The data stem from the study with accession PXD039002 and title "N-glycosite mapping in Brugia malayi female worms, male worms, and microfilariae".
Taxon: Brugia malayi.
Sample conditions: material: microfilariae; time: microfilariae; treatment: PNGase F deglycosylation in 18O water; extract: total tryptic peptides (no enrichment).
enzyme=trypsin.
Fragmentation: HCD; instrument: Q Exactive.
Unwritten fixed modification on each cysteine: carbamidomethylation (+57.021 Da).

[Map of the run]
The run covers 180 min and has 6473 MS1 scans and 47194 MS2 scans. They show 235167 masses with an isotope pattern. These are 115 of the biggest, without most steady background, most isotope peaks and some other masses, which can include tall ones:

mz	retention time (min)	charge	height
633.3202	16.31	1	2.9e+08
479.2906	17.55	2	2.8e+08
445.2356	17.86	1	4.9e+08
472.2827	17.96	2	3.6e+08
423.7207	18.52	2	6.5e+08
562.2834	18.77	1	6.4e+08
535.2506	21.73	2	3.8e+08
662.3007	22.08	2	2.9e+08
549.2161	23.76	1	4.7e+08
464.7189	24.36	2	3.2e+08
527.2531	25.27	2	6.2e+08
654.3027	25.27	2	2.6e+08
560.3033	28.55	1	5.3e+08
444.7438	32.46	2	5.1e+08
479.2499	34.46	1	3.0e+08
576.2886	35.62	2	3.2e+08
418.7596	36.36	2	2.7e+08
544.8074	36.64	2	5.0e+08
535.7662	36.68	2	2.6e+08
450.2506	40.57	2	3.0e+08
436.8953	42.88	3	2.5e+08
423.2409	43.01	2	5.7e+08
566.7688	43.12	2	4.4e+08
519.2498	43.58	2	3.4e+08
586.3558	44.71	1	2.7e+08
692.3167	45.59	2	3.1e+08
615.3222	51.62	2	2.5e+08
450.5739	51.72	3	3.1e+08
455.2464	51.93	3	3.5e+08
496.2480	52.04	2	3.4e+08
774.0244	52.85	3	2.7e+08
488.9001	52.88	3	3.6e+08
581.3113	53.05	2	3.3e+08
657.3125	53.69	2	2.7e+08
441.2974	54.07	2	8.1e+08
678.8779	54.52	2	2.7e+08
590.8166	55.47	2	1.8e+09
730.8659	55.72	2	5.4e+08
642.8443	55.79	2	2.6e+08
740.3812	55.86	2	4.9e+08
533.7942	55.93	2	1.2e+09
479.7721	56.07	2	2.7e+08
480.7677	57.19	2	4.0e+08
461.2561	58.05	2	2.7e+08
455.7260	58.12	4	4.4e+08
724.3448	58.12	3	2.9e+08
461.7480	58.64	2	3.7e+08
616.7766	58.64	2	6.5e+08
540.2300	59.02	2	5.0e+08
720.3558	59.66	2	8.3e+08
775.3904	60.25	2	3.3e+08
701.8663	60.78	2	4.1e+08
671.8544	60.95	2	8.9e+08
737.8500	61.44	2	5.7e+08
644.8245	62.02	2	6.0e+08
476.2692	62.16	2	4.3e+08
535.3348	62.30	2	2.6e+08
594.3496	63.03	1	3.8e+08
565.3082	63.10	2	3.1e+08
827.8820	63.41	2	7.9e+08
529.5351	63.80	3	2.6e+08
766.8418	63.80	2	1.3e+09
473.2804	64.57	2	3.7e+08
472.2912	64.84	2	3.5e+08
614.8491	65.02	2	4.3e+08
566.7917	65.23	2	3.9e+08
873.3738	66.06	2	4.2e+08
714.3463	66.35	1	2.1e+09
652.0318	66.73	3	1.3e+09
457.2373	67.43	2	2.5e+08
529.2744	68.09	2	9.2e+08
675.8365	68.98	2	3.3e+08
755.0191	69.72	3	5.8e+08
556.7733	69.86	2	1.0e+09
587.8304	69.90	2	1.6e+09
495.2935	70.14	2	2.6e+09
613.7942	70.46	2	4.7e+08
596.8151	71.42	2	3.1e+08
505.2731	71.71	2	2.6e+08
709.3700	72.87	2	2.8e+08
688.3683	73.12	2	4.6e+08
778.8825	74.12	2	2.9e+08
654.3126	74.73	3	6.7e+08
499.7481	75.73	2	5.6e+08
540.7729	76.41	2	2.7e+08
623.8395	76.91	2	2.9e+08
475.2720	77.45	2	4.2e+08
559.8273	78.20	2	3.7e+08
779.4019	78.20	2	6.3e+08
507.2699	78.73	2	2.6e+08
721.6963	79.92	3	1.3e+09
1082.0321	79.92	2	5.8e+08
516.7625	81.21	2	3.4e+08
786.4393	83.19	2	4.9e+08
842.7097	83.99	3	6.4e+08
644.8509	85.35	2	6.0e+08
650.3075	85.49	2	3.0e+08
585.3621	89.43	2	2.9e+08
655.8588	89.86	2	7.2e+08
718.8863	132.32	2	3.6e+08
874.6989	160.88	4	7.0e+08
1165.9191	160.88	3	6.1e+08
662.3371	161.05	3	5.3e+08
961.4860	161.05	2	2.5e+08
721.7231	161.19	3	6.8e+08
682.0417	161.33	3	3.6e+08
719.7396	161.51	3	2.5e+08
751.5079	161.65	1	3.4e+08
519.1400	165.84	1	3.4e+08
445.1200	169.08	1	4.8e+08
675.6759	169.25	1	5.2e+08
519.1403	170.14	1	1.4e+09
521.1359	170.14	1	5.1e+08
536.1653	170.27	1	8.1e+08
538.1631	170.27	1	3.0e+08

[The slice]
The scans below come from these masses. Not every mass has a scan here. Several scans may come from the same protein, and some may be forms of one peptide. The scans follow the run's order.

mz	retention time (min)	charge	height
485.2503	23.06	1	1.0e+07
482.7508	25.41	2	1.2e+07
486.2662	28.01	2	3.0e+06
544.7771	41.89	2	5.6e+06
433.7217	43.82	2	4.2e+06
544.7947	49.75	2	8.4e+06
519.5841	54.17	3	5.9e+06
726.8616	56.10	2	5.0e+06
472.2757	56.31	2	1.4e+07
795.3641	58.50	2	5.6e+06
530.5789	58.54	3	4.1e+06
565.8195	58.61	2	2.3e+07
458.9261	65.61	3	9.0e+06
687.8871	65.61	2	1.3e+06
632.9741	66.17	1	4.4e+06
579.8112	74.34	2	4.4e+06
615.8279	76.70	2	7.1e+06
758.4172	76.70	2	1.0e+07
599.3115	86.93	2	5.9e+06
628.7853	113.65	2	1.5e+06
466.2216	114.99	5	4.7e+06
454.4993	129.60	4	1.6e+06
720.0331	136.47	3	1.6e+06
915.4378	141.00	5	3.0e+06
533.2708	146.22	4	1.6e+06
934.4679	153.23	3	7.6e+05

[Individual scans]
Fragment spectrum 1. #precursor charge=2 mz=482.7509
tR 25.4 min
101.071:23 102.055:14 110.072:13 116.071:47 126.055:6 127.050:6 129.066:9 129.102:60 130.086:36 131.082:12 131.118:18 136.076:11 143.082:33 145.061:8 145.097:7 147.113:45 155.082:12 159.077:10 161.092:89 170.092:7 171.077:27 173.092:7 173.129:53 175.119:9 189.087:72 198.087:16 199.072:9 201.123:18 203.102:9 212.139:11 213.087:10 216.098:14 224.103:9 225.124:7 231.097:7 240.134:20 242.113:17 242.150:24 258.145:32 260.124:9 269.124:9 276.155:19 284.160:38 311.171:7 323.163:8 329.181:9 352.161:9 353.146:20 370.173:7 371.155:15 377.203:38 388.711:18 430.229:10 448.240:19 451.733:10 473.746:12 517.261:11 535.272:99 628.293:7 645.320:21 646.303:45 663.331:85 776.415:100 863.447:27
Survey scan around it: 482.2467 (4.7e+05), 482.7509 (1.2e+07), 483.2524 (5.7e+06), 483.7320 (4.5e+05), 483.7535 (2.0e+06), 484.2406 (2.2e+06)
First choice: TSLQSATEK, 99%
Identified fragments: {"101.071": "Imm-Q", "102.055": "Imm-E", "129.102": "y1-H2O+", "130.086": "y1-NH3+", "131.082": "internal-SA-CO", "145.097": "internal-AT-CO", "147.113": "y1+", "155.082": "internal-AT-H2O", "159.077": "internal-SA", "161.092": "a2+", "171.077": "b2-H2O+", "173.092": "internal-AT", "173.129": "internal-SL-CO", "189.087": "b2+", "198.087": "internal-QS-H2O", "201.123": "internal-SL", "203.102": "internal-TE-CO", "213.087": "internal-TE-H2O", "216.098": "internal-QS", "231.097": "internal-TE", "242.113": "internal-SAT-H2O", "242.150": "internal-LQ", "258.145": "y2-H2O+", "260.124": "internal-SAT", "276.155": "y2+", "284.160": "b3-H2O+", "311.171": "internal-SLQ-H2O", "323.163": "y6-H2O++", "329.181": "internal-SLQ", "377.203": "y3+", "388.711": "y7++", "430.229": "b4+", "448.240": "y4+", "473.746": "parent-H2O++", "517.261": "b5+", "535.272": "y5+", "645.320": "y6-H2O+", "646.303": "y6-NH3+", "663.331": "y6+", "776.415": "y7+", "863.447": "y8+"}

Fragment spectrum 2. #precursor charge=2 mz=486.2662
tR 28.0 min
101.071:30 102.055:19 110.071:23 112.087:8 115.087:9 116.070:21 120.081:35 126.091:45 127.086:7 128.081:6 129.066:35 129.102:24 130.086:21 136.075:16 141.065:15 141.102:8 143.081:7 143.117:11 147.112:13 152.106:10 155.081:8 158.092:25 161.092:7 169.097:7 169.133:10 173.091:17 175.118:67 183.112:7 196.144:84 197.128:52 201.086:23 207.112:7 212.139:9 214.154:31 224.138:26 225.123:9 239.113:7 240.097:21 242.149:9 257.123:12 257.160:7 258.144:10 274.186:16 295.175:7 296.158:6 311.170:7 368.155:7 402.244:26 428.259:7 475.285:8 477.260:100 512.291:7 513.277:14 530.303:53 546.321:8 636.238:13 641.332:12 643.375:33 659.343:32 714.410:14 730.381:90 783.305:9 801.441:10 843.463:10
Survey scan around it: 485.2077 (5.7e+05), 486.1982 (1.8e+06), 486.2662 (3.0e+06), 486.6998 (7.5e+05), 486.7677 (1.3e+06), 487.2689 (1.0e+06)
First choice: QLAEQQVR, 99%
Identified fragments: {"101.071": "a1+", "102.055": "Imm-E", "112.087": "Imm-R-NH3", "158.092": "y1-NH3+", "173.091": "internal-AE-CO", "175.118": "y1+", "201.086": "internal-AE", "214.154": "a2+", "224.138": "b2-H2O+", "225.123": "b2-NH3+", "242.149": "b2+", "257.123": "internal-QQ", "257.160": "y2-NH3+", "274.186": "y2+", "295.175": "b3-H2O+", "296.158": "b3-NH3+", "402.244": "y3+", "477.260": "parent-H2O++", "512.291": "y4-H2O+", "513.277": "y4-NH3+", "530.303": "y4+", "641.332": "y5-H2O+", "659.343": "y5+", "730.381": "y6+", "843.463": "y7+"}

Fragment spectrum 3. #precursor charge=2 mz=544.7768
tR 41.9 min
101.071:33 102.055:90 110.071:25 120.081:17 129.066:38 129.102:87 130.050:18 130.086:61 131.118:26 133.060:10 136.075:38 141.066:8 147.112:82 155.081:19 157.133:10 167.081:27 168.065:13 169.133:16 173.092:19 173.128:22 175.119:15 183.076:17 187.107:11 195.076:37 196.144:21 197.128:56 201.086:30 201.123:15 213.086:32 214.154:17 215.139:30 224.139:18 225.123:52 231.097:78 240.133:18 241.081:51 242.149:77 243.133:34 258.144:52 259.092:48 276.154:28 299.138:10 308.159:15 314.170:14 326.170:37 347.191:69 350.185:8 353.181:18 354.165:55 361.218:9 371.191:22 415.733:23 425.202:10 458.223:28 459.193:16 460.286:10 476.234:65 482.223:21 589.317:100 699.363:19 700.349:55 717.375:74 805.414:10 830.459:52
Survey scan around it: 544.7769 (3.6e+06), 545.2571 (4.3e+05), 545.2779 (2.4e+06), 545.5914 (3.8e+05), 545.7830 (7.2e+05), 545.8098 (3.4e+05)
First choice: EEIQLEAEK, 99%
Identified fragments: {"101.071": "Imm-Q", "102.055": "a1+", "129.102": "y1-H2O+", "130.086": "y1-NH3+", "147.112": "y1+", "173.092": "internal-EA-CO", "183.076": "internal-EA-H2O", "201.086": "internal-EA", "214.154": "internal-IQ-CO", "215.139": "internal-EI-CO", "225.123": "internal-EI-H2O", "231.097": "a2+", "241.081": "b2-H2O+", "242.149": "internal-IQ", "243.133": "internal-EI", "258.144": "y2-H2O+", "259.092": "b2+", "276.154": "y2+", "314.170": "internal-LEA", "347.191": "y3+", "350.185": "y6-H2O++", "353.181": "internal-EIQ-H2O", "354.165": "b3-H2O+", "371.191": "internal-EIQ", "415.733": "y7++", "458.223": "y4-H2O+", "476.234": "y4+", "482.223": "b4-H2O+", "589.317": "y5+", "699.363": "y6-H2O+", "700.349": "y6-NH3+", "717.375": "y6+", "830.459": "y7+"}

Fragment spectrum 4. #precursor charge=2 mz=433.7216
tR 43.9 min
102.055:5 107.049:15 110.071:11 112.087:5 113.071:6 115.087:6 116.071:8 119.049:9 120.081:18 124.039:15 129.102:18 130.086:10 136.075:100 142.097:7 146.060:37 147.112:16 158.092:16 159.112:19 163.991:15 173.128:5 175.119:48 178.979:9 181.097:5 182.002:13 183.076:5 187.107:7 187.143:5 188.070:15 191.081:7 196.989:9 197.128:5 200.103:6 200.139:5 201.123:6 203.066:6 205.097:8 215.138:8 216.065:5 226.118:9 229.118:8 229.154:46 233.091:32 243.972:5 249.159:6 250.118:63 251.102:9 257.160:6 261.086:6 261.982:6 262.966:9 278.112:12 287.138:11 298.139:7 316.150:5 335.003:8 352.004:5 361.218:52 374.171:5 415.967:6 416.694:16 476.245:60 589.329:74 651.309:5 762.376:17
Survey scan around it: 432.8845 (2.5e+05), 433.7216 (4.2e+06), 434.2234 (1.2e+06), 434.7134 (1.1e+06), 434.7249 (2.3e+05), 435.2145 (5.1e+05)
First choice: NYLDSVR, 70%; or another sequence or form, 30%
Identified fragments: {"112.087": "Imm-R-NH3", "136.075": "Imm-Y", "158.092": "y1-NH3+", "159.112": "internal-SV-CO", "175.119": "y1+", "187.107": "internal-SV", "201.123": "internal-LD-CO", "203.066": "internal-DS", "229.118": "internal-LD", "250.118": "a2+", "257.160": "y2-NH3+", "261.086": "b2-NH3+", "278.112": "b2+", "298.139": "internal-LDS-H2O", "316.150": "internal-LDS", "361.218": "y3+", "374.171": "b3-NH3+", "476.245": "y4+", "589.329": "y5+"}

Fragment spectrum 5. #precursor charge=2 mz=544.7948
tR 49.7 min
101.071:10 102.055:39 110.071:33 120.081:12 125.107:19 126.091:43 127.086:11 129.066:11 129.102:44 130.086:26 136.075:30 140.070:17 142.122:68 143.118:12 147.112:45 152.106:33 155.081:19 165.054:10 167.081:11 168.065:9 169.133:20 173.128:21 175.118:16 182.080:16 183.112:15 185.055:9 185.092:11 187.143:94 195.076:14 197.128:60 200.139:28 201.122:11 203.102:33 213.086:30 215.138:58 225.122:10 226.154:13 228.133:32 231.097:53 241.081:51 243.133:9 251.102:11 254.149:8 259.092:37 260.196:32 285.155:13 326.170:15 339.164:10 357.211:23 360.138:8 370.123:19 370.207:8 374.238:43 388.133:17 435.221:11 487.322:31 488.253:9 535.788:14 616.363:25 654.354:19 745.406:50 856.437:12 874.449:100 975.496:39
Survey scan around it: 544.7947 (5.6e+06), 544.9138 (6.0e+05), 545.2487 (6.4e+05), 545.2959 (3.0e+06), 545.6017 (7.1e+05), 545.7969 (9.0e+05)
First choice: LTEEEINLK, 99%
Identified fragments: {"102.055": "Imm-E", "129.102": "y1-H2O+", "130.086": "y1-NH3+", "147.112": "y1+", "187.143": "a2+", "197.128": "b2-H2O+", "200.139": "internal-IN-CO", "203.102": "internal-TE-CO", "213.086": "internal-TE-H2O", "215.138": "b2+", "225.122": "internal-EI-H2O", "228.133": "internal-IN", "231.097": "internal-TE", "241.081": "internal-EE-H2O", "243.133": "internal-EI", "259.092": "internal-EE", "260.196": "y2+", "326.170": "b3-H2O+", "357.211": "y3-NH3+", "360.138": "internal-TEE", "370.123": "internal-EEE-H2O", "374.238": "y3+", "388.133": "internal-EEE", "487.322": "y4+", "488.253": "y8++", "535.788": "parent-H2O++", "616.363": "y5+", "745.406": "y6+", "856.437": "y7-H2O+", "874.449": "y7+", "975.496": "y8+"}

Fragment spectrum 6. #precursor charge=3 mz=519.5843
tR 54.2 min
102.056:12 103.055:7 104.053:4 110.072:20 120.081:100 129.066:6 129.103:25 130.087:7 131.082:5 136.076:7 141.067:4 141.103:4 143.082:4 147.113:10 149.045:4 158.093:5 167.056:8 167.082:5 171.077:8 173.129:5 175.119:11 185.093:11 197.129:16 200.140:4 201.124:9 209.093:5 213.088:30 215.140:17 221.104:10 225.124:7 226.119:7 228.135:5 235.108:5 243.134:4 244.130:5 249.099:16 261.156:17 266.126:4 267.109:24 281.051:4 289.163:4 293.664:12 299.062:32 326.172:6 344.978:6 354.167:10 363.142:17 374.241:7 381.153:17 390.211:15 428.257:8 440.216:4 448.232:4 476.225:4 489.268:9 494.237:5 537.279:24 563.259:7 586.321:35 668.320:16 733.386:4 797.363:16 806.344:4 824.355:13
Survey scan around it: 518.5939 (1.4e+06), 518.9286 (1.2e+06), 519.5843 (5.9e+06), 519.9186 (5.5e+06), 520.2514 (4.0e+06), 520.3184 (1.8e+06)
First choice: EHNISAGDFPDINK, 99%
Identified fragments: {"102.056": "a1+", "110.072": "Imm-H", "120.081": "Imm-F", "129.066": "internal-AG", "129.103": "y1-H2O+", "130.087": "y1-NH3+", "131.082": "y2++", "147.113": "y1+", "173.129": "internal-IS-CO", "185.093": "internal-PD-CO", "200.140": "internal-NI-CO", "201.124": "internal-IS", "213.088": "internal-PD", "228.135": "internal-NI", "244.130": "y2-NH3+", "249.099": "b2-H2O+", "261.156": "y2+", "267.109": "b2+", "293.664": "y5++", "326.172": "internal-PDI", "363.142": "b3-H2O+", "374.241": "y3+", "381.153": "b3+", "440.216": "internal-PDIN", "476.225": "b4-H2O+", "489.268": "y4+", "494.237": "b4+", "563.259": "b5-H2O+", "586.321": "y5+", "733.386": "y6+", "806.344": "b8-H2O+", "824.355": "b8+"}

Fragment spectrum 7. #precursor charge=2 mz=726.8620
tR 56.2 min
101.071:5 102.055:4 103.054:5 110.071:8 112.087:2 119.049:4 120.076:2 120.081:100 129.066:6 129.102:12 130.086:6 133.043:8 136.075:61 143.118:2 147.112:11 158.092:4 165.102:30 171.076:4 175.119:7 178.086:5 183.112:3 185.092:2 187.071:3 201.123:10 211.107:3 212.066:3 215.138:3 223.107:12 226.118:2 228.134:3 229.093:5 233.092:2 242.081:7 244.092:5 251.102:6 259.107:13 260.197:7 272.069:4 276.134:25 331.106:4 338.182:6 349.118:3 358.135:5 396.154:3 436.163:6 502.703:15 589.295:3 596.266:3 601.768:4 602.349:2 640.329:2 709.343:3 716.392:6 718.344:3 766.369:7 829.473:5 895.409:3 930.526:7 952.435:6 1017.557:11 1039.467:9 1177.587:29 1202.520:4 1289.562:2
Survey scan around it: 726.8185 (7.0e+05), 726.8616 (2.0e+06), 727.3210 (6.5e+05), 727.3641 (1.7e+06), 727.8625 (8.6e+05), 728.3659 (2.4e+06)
First choice: FQCSTLNNEVLK, 99%
Identified fragments: {"101.071": "Imm-Q", "102.055": "Imm-E", "120.081": "Imm-F", "129.102": "y1-H2O+", "130.086": "y1-NH3+", "133.043": "Imm-C(cam)", "147.112": "y1+", "215.138": "internal-TL", "228.134": "internal-LN", "229.093": "internal-NN", "244.092": "internal-NE", "259.107": "b2-NH3+", "260.197": "y2+", "276.134": "b2+", "331.106": "internal-CST-H2O", "349.118": "internal-CST", "358.135": "internal-NNE", "436.163": "b3+", "589.295": "y10++", "602.349": "y5+", "716.392": "y6+", "718.344": "parent-NH3++", "829.473": "y7+", "930.526": "y8+", "1017.557": "y9+", "1177.587": "y10+"}

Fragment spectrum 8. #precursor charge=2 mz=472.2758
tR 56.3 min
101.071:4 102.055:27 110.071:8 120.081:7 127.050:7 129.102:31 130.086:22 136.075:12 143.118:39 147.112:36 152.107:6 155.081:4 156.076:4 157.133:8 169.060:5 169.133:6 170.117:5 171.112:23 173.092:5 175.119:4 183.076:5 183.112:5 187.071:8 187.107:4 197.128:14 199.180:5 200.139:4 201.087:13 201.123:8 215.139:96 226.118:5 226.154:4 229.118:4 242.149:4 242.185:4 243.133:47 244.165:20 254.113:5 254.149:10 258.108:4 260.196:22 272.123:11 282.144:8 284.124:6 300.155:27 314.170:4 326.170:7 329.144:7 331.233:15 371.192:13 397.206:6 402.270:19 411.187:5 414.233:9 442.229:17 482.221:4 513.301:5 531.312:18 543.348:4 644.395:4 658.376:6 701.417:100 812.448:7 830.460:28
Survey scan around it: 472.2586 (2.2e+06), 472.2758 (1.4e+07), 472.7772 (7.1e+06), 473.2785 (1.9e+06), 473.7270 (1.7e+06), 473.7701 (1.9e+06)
First choice: LEGIEAALK, 99%
Identified fragments: {"102.055": "Imm-E", "129.102": "y1-H2O+", "130.086": "y1-NH3+", "143.118": "internal-GI-CO", "147.112": "y1+", "169.060": "internal-EG-H2O", "171.112": "internal-GI", "173.092": "internal-EA-CO", "183.076": "internal-EA-H2O", "187.071": "internal-EG", "201.087": "internal-EA", "215.139": "a2+", "242.185": "y2-H2O+", "243.133": "b2+", "254.113": "internal-EAA-H2O", "260.196": "y2+", "272.123": "internal-EAA", "282.144": "b3-H2O+", "300.155": "b3+", "314.170": "internal-IEA", "331.233": "y3+", "371.192": "internal-GIEA", "402.270": "y4+", "513.301": "y5-H2O+", "531.312": "y5+", "644.395": "y6+", "701.417": "y7+", "812.448": "y8-H2O+", "830.460": "y8+"}

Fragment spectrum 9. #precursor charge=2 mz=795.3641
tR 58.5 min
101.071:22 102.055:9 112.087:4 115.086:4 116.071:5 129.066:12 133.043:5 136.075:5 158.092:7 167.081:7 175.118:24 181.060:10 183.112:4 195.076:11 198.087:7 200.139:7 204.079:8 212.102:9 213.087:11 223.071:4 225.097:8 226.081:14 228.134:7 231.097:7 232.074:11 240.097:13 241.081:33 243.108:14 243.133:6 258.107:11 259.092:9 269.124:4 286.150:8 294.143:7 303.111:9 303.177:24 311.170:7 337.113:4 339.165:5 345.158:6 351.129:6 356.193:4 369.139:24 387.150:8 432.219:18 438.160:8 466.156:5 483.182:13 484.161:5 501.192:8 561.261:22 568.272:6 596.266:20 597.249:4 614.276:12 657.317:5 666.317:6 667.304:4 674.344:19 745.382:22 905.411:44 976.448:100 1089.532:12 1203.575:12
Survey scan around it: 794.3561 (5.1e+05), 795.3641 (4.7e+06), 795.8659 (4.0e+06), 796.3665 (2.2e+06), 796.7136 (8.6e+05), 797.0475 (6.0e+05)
First choice: EEQNIACALEEQR, 99%
Identified fragments: {"101.071": "Imm-Q", "102.055": "a1+", "112.087": "Imm-R-NH3", "133.043": "Imm-C(cam)", "158.092": "y1-NH3+", "175.118": "y1+", "200.139": "internal-NI-CO", "204.079": "internal-AC-CO", "228.134": "internal-NI", "231.097": "a2+", "232.074": "internal-AC", "240.097": "internal-EQ-H2O", "241.081": "b2-H2O+", "243.108": "internal-QN", "243.133": "internal-LE", "258.107": "internal-EQ", "259.092": "b2+", "286.150": "y2-NH3+", "303.111": "internal-ACA", "303.177": "y2+", "345.158": "internal-IAC", "356.193": "internal-QNI", "369.139": "b3-H2O+", "387.150": "b3+", "432.219": "y3+", "483.182": "b4-H2O+", "484.161": "b4-NH3+", "501.192": "b4+", "561.261": "y4+", "596.266": "b5-H2O+", "597.249": "b5-NH3+", "614.276": "b5+", "657.317": "y5-NH3+", "666.317": "y11++", "667.304": "b6-H2O+", "674.344": "y5+", "745.382": "y6+", "905.411": "y7+", "976.448": "y8+", "1089.532": "y9+", "1203.575": "y10+"}

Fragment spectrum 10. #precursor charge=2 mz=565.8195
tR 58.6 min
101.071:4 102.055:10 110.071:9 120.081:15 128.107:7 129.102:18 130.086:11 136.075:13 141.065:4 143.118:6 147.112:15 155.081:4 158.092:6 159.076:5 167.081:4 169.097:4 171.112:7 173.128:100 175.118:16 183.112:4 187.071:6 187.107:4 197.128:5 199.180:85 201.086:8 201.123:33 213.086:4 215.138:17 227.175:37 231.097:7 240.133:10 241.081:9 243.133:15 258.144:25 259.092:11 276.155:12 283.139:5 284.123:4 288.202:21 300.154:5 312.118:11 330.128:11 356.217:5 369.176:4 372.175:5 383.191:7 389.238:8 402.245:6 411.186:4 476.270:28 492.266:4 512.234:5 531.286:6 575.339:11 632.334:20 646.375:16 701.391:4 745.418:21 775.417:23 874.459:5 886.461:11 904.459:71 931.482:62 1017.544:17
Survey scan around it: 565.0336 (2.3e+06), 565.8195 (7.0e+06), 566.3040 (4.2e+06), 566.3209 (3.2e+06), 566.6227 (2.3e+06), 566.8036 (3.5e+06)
First choice: ILEEAVSLEK, 99%
Identified fragments: {"102.055": "Imm-E", "129.102": "y1-H2O+", "130.086": "y1-NH3+", "147.112": "y1+", "199.180": "a2+", "227.175": "b2+", "258.144": "y2-H2O+", "276.155": "y2+", "300.154": "internal-EAV", "312.118": "internal-EEA-H2O", "330.128": "internal-EEA", "356.217": "b3+", "372.175": "internal-LEE", "389.238": "y3+", "476.270": "y4+", "575.339": "y5+", "646.375": "y6+", "775.417": "y7+", "904.459": "y8+", "1017.544": "y9+"}

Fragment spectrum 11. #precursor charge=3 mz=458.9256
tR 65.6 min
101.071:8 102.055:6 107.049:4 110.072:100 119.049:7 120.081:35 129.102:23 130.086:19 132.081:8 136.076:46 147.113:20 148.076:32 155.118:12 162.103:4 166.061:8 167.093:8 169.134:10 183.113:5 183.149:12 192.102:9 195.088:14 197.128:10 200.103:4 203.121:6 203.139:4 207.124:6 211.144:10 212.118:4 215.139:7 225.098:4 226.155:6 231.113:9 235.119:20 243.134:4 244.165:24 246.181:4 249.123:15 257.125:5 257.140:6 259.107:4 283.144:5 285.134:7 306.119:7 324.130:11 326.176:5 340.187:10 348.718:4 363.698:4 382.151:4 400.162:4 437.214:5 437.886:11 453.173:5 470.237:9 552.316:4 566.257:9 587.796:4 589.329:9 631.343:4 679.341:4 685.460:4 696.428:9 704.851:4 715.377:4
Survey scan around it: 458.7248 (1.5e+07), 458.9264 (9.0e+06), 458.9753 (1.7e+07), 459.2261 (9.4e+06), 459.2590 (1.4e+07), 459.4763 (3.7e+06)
First choice: LEGHELPLELPK, 99%
Identified fragments: {"102.055": "Imm-E", "110.072": "Imm-H", "129.102": "y1-H2O+", "130.086": "y1-NH3+", "147.113": "y1+", "215.139": "a2+", "226.155": "y2-H2O+", "243.134": "b2+", "244.165": "y2+", "306.119": "internal-EGH-H2O", "324.130": "internal-EGH", "340.187": "internal-ELP", "348.718": "y6++", "437.214": "b4+", "453.173": "internal-EGHE", "566.257": "b5+", "631.343": "y11++", "679.341": "b6+", "696.428": "y6+"}

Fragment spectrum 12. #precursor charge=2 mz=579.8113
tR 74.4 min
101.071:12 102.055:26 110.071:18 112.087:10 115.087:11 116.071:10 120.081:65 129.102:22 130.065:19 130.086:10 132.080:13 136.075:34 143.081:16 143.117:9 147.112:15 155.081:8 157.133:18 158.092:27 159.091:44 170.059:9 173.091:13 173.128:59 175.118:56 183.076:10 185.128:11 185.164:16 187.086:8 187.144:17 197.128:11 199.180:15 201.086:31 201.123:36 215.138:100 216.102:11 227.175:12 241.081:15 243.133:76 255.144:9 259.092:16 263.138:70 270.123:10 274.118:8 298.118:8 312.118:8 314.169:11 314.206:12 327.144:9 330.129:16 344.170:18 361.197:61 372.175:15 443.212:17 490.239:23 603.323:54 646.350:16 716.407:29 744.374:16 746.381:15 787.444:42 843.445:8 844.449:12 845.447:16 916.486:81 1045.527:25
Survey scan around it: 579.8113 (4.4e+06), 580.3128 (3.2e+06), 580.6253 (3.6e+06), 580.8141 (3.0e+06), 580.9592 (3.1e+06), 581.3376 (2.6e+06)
First choice: IEEAIIEWR, 99%
Identified fragments: {"102.055": "Imm-E", "112.087": "Imm-R-NH3", "157.133": "internal-AI-CO", "158.092": "y1-NH3+", "159.091": "Imm-W", "173.091": "internal-EA-CO", "175.118": "y1+", "183.076": "internal-EA-H2O", "185.128": "internal-AI", "199.180": "internal-II-CO", "201.086": "internal-EA", "215.138": "a2+", "227.175": "internal-II", "241.081": "internal-EE-H2O", "243.133": "b2+", "259.092": "internal-EE", "312.118": "internal-EEA-H2O", "314.169": "internal-EAI", "330.129": "internal-EEA", "344.170": "y2-NH3+", "361.197": "y2+", "372.175": "b3+", "443.212": "b4+", "490.239": "y3+", "603.323": "y4+", "716.407": "y5+", "787.444": "y6+", "916.486": "y7+", "1045.527": "y8+"}

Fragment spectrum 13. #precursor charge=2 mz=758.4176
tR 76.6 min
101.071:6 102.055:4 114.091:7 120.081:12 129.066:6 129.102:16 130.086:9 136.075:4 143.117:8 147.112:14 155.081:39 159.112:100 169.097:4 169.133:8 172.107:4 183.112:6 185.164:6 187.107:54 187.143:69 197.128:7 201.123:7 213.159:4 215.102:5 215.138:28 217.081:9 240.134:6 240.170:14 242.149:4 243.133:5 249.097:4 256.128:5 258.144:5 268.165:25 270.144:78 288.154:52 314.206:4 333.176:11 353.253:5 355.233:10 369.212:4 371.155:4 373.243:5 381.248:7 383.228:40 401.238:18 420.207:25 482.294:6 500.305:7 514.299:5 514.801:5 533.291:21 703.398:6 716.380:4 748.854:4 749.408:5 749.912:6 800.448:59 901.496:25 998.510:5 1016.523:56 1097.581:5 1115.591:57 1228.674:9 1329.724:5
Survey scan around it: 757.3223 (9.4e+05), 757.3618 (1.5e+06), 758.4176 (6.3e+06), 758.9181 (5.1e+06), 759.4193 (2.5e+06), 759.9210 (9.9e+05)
First choice: SVTIVDTPGILSGEK, 99%
Identified fragments: {"102.055": "Imm-E", "129.102": "y1-H2O+", "130.086": "y1-NH3+", "147.112": "y1+", "155.081": "internal-PG", "159.112": "a2+", "169.097": "b2-H2O+", "183.112": "internal-VT-H2O", "185.164": "internal-IV-CO", "187.107": "b2+", "187.143": "internal-TI-CO", "197.128": "internal-TI-H2O", "201.123": "internal-VT", "213.159": "internal-IV", "215.102": "internal-VD", "215.138": "internal-TI", "217.081": "internal-DT", "256.128": "internal-TPG", "258.144": "y2-H2O+", "268.165": "internal-PGI", "270.144": "b3-H2O+", "288.154": "b3+", "314.206": "internal-VTI", "333.176": "y3+", "369.212": "internal-TPGI", "371.155": "internal-DTPG", "373.243": "a4+", "381.248": "internal-PGIL", "383.228": "b4-H2O+", "401.238": "b4+", "420.207": "y4+", "482.294": "b5-H2O+", "500.305": "b5+", "533.291": "y5+", "703.398": "y7+", "716.380": "b7+", "749.408": "parent-H2O++", "749.912": "parent-H2O++ isotope", "800.448": "y8+", "901.496": "y9+", "998.510": "y10-H2O+", "1016.523": "y10+", "1097.581": "y11-H2O+", "1115.591": "y11+", "1228.674": "y12+", "1329.724": "y13+"}

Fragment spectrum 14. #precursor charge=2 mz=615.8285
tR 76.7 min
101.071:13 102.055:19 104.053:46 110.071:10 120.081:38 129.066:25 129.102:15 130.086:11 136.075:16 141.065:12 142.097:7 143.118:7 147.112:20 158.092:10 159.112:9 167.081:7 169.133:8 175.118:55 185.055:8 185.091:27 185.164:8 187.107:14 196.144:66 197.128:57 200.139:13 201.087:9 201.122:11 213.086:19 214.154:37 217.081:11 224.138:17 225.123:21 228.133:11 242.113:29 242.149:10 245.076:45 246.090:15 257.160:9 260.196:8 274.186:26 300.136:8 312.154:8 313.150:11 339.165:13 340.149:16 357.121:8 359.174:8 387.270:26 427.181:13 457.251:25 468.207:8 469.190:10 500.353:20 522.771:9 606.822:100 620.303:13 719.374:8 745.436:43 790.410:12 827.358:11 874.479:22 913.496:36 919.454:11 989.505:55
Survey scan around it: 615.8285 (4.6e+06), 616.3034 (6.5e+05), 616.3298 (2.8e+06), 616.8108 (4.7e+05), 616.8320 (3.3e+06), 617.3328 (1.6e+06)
First choice: QLDEMNLLVR, 99%
Identified fragments: {"101.071": "a1+", "102.055": "Imm-E", "104.053": "Imm-M", "158.092": "y1-NH3+", "175.118": "y1+", "200.139": "internal-NL-CO", "214.154": "a2+", "217.081": "internal-DE-CO", "224.138": "b2-H2O+", "225.123": "b2-NH3+", "228.133": "internal-NL", "242.149": "b2+", "245.076": "internal-DE", "246.090": "internal-MN", "257.160": "y2-NH3+", "274.186": "y2+", "339.165": "b3-H2O+", "340.149": "b3-NH3+", "359.174": "internal-MNL", "387.270": "y3+", "468.207": "b4-H2O+", "469.190": "b4-NH3+", "500.353": "y4+", "606.822": "parent-H2O++", "745.436": "y6+", "827.358": "b7-NH3+", "874.479": "y7+", "989.505": "y8+"}

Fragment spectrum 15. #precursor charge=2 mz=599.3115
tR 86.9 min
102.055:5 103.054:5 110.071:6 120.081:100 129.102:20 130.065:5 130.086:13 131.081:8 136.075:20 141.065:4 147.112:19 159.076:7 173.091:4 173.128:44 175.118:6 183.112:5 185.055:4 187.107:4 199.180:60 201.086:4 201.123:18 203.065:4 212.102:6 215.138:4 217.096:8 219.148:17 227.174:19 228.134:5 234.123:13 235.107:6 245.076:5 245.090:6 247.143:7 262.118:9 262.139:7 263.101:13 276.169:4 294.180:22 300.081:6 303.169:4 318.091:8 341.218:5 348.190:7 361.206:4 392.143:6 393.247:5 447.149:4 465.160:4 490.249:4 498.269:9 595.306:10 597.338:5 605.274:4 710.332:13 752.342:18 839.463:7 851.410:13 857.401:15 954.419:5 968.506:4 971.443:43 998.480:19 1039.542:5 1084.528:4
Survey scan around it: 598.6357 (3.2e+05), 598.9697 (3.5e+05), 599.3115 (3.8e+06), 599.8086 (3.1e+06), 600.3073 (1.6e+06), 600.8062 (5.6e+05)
First choice: LLNFDSDVFK, 99%
Identified fragments: {"120.081": "Imm-F", "129.102": "y1-H2O+", "130.086": "y1-NH3+", "147.112": "y1+", "185.055": "internal-DS-H2O", "199.180": "a2+", "203.065": "internal-DS", "219.148": "internal-VF-CO", "227.174": "b2+", "228.134": "internal-LN", "234.123": "internal-NF-CO", "235.107": "internal-FD-CO", "247.143": "internal-VF", "262.118": "internal-NF", "263.101": "internal-FD", "276.169": "y2-H2O+", "294.180": "y2+", "300.081": "internal-DSD-H2O", "318.091": "internal-DSD", "341.218": "b3+", "393.247": "y3+", "465.160": "internal-FDSD", "595.306": "y5+", "710.332": "y6+", "857.401": "y7+", "954.419": "y8-NH3+", "971.443": "y8+", "1084.528": "y9+"}
Probably co-isolated: SLFVFDEVDK (2+, m/z 599.80): b2+ 201.123, y2+ 262.139, b3+ 348.190, y3+ 361.206, y4+ 490.249, y5+ 605.274, y6+ 752.342, y7+ 851.410, y8+ 998.480

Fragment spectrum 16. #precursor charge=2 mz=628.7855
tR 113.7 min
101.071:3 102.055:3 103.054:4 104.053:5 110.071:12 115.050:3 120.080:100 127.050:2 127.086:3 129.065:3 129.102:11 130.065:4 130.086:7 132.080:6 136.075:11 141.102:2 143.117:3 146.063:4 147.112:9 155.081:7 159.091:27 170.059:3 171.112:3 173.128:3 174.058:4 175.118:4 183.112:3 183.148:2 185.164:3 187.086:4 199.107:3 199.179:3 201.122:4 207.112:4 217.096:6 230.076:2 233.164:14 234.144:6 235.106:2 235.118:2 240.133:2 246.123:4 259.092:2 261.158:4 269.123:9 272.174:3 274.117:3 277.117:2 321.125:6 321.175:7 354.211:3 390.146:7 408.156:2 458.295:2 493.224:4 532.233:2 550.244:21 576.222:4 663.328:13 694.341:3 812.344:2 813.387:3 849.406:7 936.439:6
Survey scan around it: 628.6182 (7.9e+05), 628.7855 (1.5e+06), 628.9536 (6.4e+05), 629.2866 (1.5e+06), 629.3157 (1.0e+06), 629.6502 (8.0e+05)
First choice: [+42.0106]-MFSWIGGDSSK, 99%
Identified fragments: {"104.053": "Imm-M", "115.050": "internal-GG", "120.080": "Imm-F", "129.102": "y1-H2O+", "130.086": "y1-NH3+", "143.117": "internal-IG-CO", "146.063": "a1+", "147.112": "y1+", "159.091": "Imm-W", "171.112": "internal-IG", "174.058": "b1+", "207.112": "internal-FS-CO", "217.096": "internal-FS-H2O", "230.076": "internal-GGD", "234.144": "y2+", "235.106": "internal-FS", "246.123": "internal-SW-CO", "274.117": "internal-SW", "321.125": "b2+", "321.175": "y3+", "390.146": "b3-H2O+", "408.156": "b3+", "493.224": "y5+", "532.233": "y6-H2O+", "550.244": "y6+", "576.222": "b4-H2O+", "663.328": "y7+", "849.406": "y8+", "936.439": "y9+"}

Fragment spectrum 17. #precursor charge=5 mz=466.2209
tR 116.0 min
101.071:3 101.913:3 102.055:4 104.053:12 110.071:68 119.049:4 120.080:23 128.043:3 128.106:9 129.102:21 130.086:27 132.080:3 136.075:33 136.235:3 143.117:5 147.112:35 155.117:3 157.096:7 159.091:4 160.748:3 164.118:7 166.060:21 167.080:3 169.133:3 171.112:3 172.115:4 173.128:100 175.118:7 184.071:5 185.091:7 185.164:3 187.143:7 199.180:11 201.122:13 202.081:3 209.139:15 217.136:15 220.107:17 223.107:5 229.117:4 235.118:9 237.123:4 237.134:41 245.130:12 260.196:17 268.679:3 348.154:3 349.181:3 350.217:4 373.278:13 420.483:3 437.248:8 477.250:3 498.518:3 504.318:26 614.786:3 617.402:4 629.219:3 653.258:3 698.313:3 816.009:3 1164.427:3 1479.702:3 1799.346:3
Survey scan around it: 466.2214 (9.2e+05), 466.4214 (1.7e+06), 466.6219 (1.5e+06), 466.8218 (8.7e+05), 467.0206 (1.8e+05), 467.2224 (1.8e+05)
First choice: unknown

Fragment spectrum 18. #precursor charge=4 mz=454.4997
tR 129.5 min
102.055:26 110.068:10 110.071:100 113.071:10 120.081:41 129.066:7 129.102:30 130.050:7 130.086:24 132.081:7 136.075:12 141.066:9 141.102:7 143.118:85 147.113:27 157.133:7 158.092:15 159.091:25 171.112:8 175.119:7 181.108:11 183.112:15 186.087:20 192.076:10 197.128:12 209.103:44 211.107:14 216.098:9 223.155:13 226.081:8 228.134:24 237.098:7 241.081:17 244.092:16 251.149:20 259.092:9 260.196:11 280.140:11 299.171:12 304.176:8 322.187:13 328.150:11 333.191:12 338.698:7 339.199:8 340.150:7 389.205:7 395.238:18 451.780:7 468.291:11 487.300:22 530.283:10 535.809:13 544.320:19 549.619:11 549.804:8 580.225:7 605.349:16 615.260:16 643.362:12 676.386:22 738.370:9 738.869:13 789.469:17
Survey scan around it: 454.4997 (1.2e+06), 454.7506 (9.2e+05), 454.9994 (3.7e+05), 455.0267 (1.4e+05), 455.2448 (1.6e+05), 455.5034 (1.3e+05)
First choice: LNEEELNALIAHAHLK, 99%
Identified fragments: {"102.055": "Imm-E", "110.071": "Imm-H", "129.102": "y1-H2O+", "130.086": "y1-NH3+", "147.113": "y1+", "211.107": "b2-NH3+", "228.134": "b2+", "260.196": "y2+", "280.140": "internal-AHA", "299.171": "internal-LNA", "322.187": "internal-IAH", "338.698": "y6++", "340.150": "b3-NH3+", "395.238": "y7++", "451.780": "y8++", "468.291": "y4+", "487.300": "y9++", "535.809": "y10-NH3++", "544.320": "y10++", "605.349": "y5+", "615.260": "b5+", "676.386": "y6+", "789.469": "y7+"}

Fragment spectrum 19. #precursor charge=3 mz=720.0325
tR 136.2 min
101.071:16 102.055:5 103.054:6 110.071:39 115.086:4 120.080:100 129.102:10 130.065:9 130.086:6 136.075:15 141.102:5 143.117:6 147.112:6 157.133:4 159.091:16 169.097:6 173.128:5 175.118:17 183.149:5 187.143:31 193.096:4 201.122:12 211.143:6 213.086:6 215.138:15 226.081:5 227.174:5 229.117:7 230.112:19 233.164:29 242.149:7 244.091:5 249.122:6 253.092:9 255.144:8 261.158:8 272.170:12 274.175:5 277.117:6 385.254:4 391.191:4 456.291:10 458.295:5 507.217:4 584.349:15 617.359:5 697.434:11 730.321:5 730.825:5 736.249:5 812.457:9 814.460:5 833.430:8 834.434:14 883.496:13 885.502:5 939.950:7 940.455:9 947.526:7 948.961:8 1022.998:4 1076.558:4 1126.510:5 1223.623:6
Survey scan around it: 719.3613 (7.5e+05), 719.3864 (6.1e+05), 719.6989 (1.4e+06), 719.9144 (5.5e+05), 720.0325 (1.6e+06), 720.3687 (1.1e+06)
First choice: LFQDEQHDLFADLQALPR at M+2, 99%
Identified fragments: {"101.071": "Imm-Q", "102.055": "Imm-E", "110.071": "Imm-H", "120.080": "Imm-F", "175.118": "y1+", "183.149": "internal-LP-CO", "201.122": "internal-DL-CO", "211.143": "internal-LP", "229.117": "internal-DL", "233.164": "a2+", "242.149": "internal-LQ", "244.091": "internal-QD", "253.092": "internal-HD", "255.144": "y2-NH3+", "261.158": "b2+", "272.170": "y2+", "385.254": "y3+", "456.291": "y4+", "507.217": "b8++", "584.349": "y5+", "697.434": "y6+", "730.321": "b12++", "730.825": "b12++ isotope", "812.457": "y7+", "883.496": "y8+", "939.950": "y16-NH3++", "940.455": "y16-NH3++ isotope", "1126.510": "b9+"}

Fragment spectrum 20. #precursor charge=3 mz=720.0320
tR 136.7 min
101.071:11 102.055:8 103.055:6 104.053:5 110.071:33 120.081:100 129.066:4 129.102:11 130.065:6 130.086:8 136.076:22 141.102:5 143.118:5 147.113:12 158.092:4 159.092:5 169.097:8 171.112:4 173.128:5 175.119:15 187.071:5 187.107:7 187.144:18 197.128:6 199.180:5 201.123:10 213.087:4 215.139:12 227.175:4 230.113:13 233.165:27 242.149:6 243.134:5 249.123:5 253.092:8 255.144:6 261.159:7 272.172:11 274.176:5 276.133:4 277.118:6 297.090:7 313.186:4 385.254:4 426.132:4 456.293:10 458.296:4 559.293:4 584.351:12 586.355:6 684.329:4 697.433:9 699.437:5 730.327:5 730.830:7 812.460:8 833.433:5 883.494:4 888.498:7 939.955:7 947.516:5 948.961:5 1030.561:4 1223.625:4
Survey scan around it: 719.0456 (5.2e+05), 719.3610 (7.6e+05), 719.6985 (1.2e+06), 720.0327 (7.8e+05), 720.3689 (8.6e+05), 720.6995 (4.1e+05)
First choice: LFQDEQHDLFADLQALPR at M+2, 99%
Identified fragments: {"101.071": "Imm-Q", "102.055": "Imm-E", "110.071": "Imm-H", "120.081": "Imm-F", "158.092": "y1-NH3+", "175.119": "y1+", "187.071": "internal-AD", "233.165": "a2+", "242.149": "internal-LQ", "253.092": "internal-HD", "255.144": "y2-NH3+", "261.159": "b2+", "272.172": "y2+", "276.133": "internal-FQ", "313.186": "internal-LQA", "385.254": "y3+", "456.293": "y4+", "584.351": "y5+", "697.433": "y6+", "730.327": "b12++", "730.830": "b12++ isotope", "812.460": "y7+", "883.494": "y8+", "939.955": "y16-NH3++", "1030.561": "y9+"}

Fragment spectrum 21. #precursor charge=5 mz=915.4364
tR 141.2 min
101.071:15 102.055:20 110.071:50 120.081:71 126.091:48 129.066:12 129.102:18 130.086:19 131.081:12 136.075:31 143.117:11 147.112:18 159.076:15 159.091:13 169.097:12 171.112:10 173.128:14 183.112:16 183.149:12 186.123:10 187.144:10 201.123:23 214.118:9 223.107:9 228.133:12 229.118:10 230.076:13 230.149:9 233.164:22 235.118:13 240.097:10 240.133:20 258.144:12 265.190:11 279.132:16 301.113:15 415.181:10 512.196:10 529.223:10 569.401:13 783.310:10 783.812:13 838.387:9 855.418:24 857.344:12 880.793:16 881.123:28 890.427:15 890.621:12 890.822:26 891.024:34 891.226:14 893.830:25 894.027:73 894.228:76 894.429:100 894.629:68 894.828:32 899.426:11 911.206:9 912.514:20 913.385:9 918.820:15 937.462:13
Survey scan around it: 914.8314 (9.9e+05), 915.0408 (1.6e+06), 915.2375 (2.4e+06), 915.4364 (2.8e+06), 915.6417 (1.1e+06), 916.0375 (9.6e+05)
First choice: unknown

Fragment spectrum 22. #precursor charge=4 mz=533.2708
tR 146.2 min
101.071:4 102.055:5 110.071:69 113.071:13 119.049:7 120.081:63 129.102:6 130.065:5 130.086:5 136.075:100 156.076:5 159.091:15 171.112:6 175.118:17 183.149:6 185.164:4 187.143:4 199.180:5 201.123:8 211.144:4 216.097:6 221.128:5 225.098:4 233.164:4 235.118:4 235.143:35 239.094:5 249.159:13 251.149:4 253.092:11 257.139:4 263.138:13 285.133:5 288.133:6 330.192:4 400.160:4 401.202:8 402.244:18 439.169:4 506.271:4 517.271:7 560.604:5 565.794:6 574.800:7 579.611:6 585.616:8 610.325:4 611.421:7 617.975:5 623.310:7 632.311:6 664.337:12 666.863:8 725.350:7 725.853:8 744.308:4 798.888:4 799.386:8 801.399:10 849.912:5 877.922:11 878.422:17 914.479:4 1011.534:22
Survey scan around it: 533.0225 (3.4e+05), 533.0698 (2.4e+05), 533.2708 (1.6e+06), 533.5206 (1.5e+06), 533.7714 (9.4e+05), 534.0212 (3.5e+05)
First choice: VYIGTFWDHPLHFDINR, 99%
Identified fragments: {"110.071": "Imm-H", "120.081": "Imm-F", "136.075": "Imm-Y", "159.091": "Imm-W", "171.112": "internal-IG", "175.118": "y1+", "183.149": "internal-PL-CO", "211.144": "internal-PL", "225.098": "internal-DH-CO", "235.118": "internal-HP", "235.143": "a2+", "251.149": "internal-LH", "253.092": "internal-DH", "257.139": "internal-HF-CO", "263.138": "b2+", "285.133": "internal-HF", "400.160": "internal-HFD", "401.202": "y6++", "402.244": "y3+", "439.169": "internal-WDH", "506.271": "y8++", "517.271": "y4+", "565.794": "y9-H2O++", "574.800": "y9++", "585.616": "y14+++", "623.310": "y15+++", "632.311": "y10++", "664.337": "y5+", "725.350": "y11++", "725.853": "y11++ isotope", "798.888": "y12++", "801.399": "y6+", "877.922": "y14++", "878.422": "y14++ isotope", "914.479": "y7+", "1011.534": "y8+"}

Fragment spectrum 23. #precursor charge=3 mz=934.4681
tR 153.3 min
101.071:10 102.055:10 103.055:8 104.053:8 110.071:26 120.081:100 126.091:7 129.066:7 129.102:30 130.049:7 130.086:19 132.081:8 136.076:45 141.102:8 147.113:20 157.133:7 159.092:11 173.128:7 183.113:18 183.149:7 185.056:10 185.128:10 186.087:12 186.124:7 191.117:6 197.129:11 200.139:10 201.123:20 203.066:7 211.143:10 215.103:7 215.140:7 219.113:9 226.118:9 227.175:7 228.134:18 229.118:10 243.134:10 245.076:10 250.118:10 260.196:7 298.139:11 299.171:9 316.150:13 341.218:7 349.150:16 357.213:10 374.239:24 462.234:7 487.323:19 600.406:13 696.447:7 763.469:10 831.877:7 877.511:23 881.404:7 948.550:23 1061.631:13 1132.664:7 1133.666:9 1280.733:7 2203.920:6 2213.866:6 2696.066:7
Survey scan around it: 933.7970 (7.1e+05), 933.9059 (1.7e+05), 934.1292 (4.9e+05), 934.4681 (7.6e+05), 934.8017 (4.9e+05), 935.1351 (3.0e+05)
First choice: LSDVDKDGMLDSDEFALANYLINLK at M+2, 99%
Identified fragments: {"102.055": "Imm-E", "104.053": "Imm-M", "120.081": "Imm-F", "129.102": "y1-H2O+", "130.086": "y1-NH3+", "136.076": "Imm-Y", "147.113": "y1+", "157.133": "internal-AL-CO", "173.128": "a2+", "183.113": "b2-H2O+", "185.056": "internal-SD-H2O", "185.128": "internal-AL", "186.087": "internal-AN", "191.117": "internal-FA-CO", "200.139": "internal-IN-CO", "201.123": "b2+", "203.066": "internal-SD", "215.103": "internal-DV", "219.113": "internal-FA", "227.175": "internal-LI", "228.134": "internal-IN", "229.118": "internal-LD", "245.076": "internal-DE", "260.196": "y2+", "298.139": "b3-H2O+", "299.171": "internal-LAN", "316.150": "b3+", "341.218": "internal-LIN", "349.150": "internal-ANY", "357.213": "y3-NH3+", "374.239": "y3+", "462.234": "internal-LANY", "487.323": "y4+", "600.406": "y5+", "763.469": "y6+", "877.511": "y7+", "948.550": "y8+", "1061.631": "y9+", "1132.664": "y10+", "1133.666": "y10+ isotope"}

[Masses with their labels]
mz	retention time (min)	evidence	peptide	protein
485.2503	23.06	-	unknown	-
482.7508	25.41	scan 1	TSLQSATEK	Bma-immt-1
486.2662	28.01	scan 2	QLAEQQVR	Bma-immt-1
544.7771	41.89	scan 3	EEIQLEAEK	Bma-immt-1
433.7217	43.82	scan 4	NYLDSVR (uncertain)	Bma-immt-1, if the peptide is right
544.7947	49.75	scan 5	LTEEEINLK	Bma-immt-1
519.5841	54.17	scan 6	EHNISAGDFPDINK	Bma-rme-1
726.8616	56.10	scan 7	FQCSTLNNEVLK	Bma-rme-1
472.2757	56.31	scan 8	LEGIEAALK	Bma-immt-1
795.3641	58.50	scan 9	EEQNIACALEEQR	Bma-immt-1
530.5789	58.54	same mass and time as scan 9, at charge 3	EEQNIACALEEQR	Bma-immt-1
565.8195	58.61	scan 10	ILEEAVSLEK	Bma-immt-1
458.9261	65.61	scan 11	LEGHELPLELPK	Bma-rme-1
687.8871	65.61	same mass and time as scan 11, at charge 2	LEGHELPLELPK	Bma-rme-1
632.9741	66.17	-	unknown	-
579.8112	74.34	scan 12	IEEAIIEWR	Bma-immt-1
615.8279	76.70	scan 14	QLDEMNLLVR	Bma-immt-1
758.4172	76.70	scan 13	SVTIVDTPGILSGEK	Bma-rme-1
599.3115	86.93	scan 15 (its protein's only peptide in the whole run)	LLNFDSDVFK	Bma-ina-1 (rests on one peptide)
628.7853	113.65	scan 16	[+42.0106]-MFSWIGGDSSK	Bma-rme-1
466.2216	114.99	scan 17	unknown	-
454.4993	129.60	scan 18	LNEEELNALIAHAHLK	Bma-immt-1
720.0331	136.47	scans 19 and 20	LFQDEQHDLFADLQALPR at M+2	Bma-rme-1
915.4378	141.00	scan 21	unknown	-
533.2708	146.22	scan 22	VYIGTFWDHPLHFDINR	Bma-rme-1
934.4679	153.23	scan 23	LSDVDKDGMLDSDEFALANYLINLK at M+2	Bma-rme-1

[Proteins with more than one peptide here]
- Scans 1, 2, 3, 5, 8, 9, 10, 12, 14 and 18: 10 peptides of MICOS complex subunit MIC60 (Bma-immt-1, A0A4E9EU79). These scans cover residues 138-147, 165-173, 270-279, 322-337, 344-364, 370-378, 384-392, 439-447 and 461-469 of its 675 residues. Scan 4 may belong here too.
- Scans 6, 7, 11, 13, 16, 19, 20, 22 and 23: 8 peptides of BMA-RME-1, isoform a (Bma-rme-1, A0A1P6C784). These scans cover residues 1-11, 136-162, 252-268, 270-287, 345-358 and 497-533 of its 552 residues.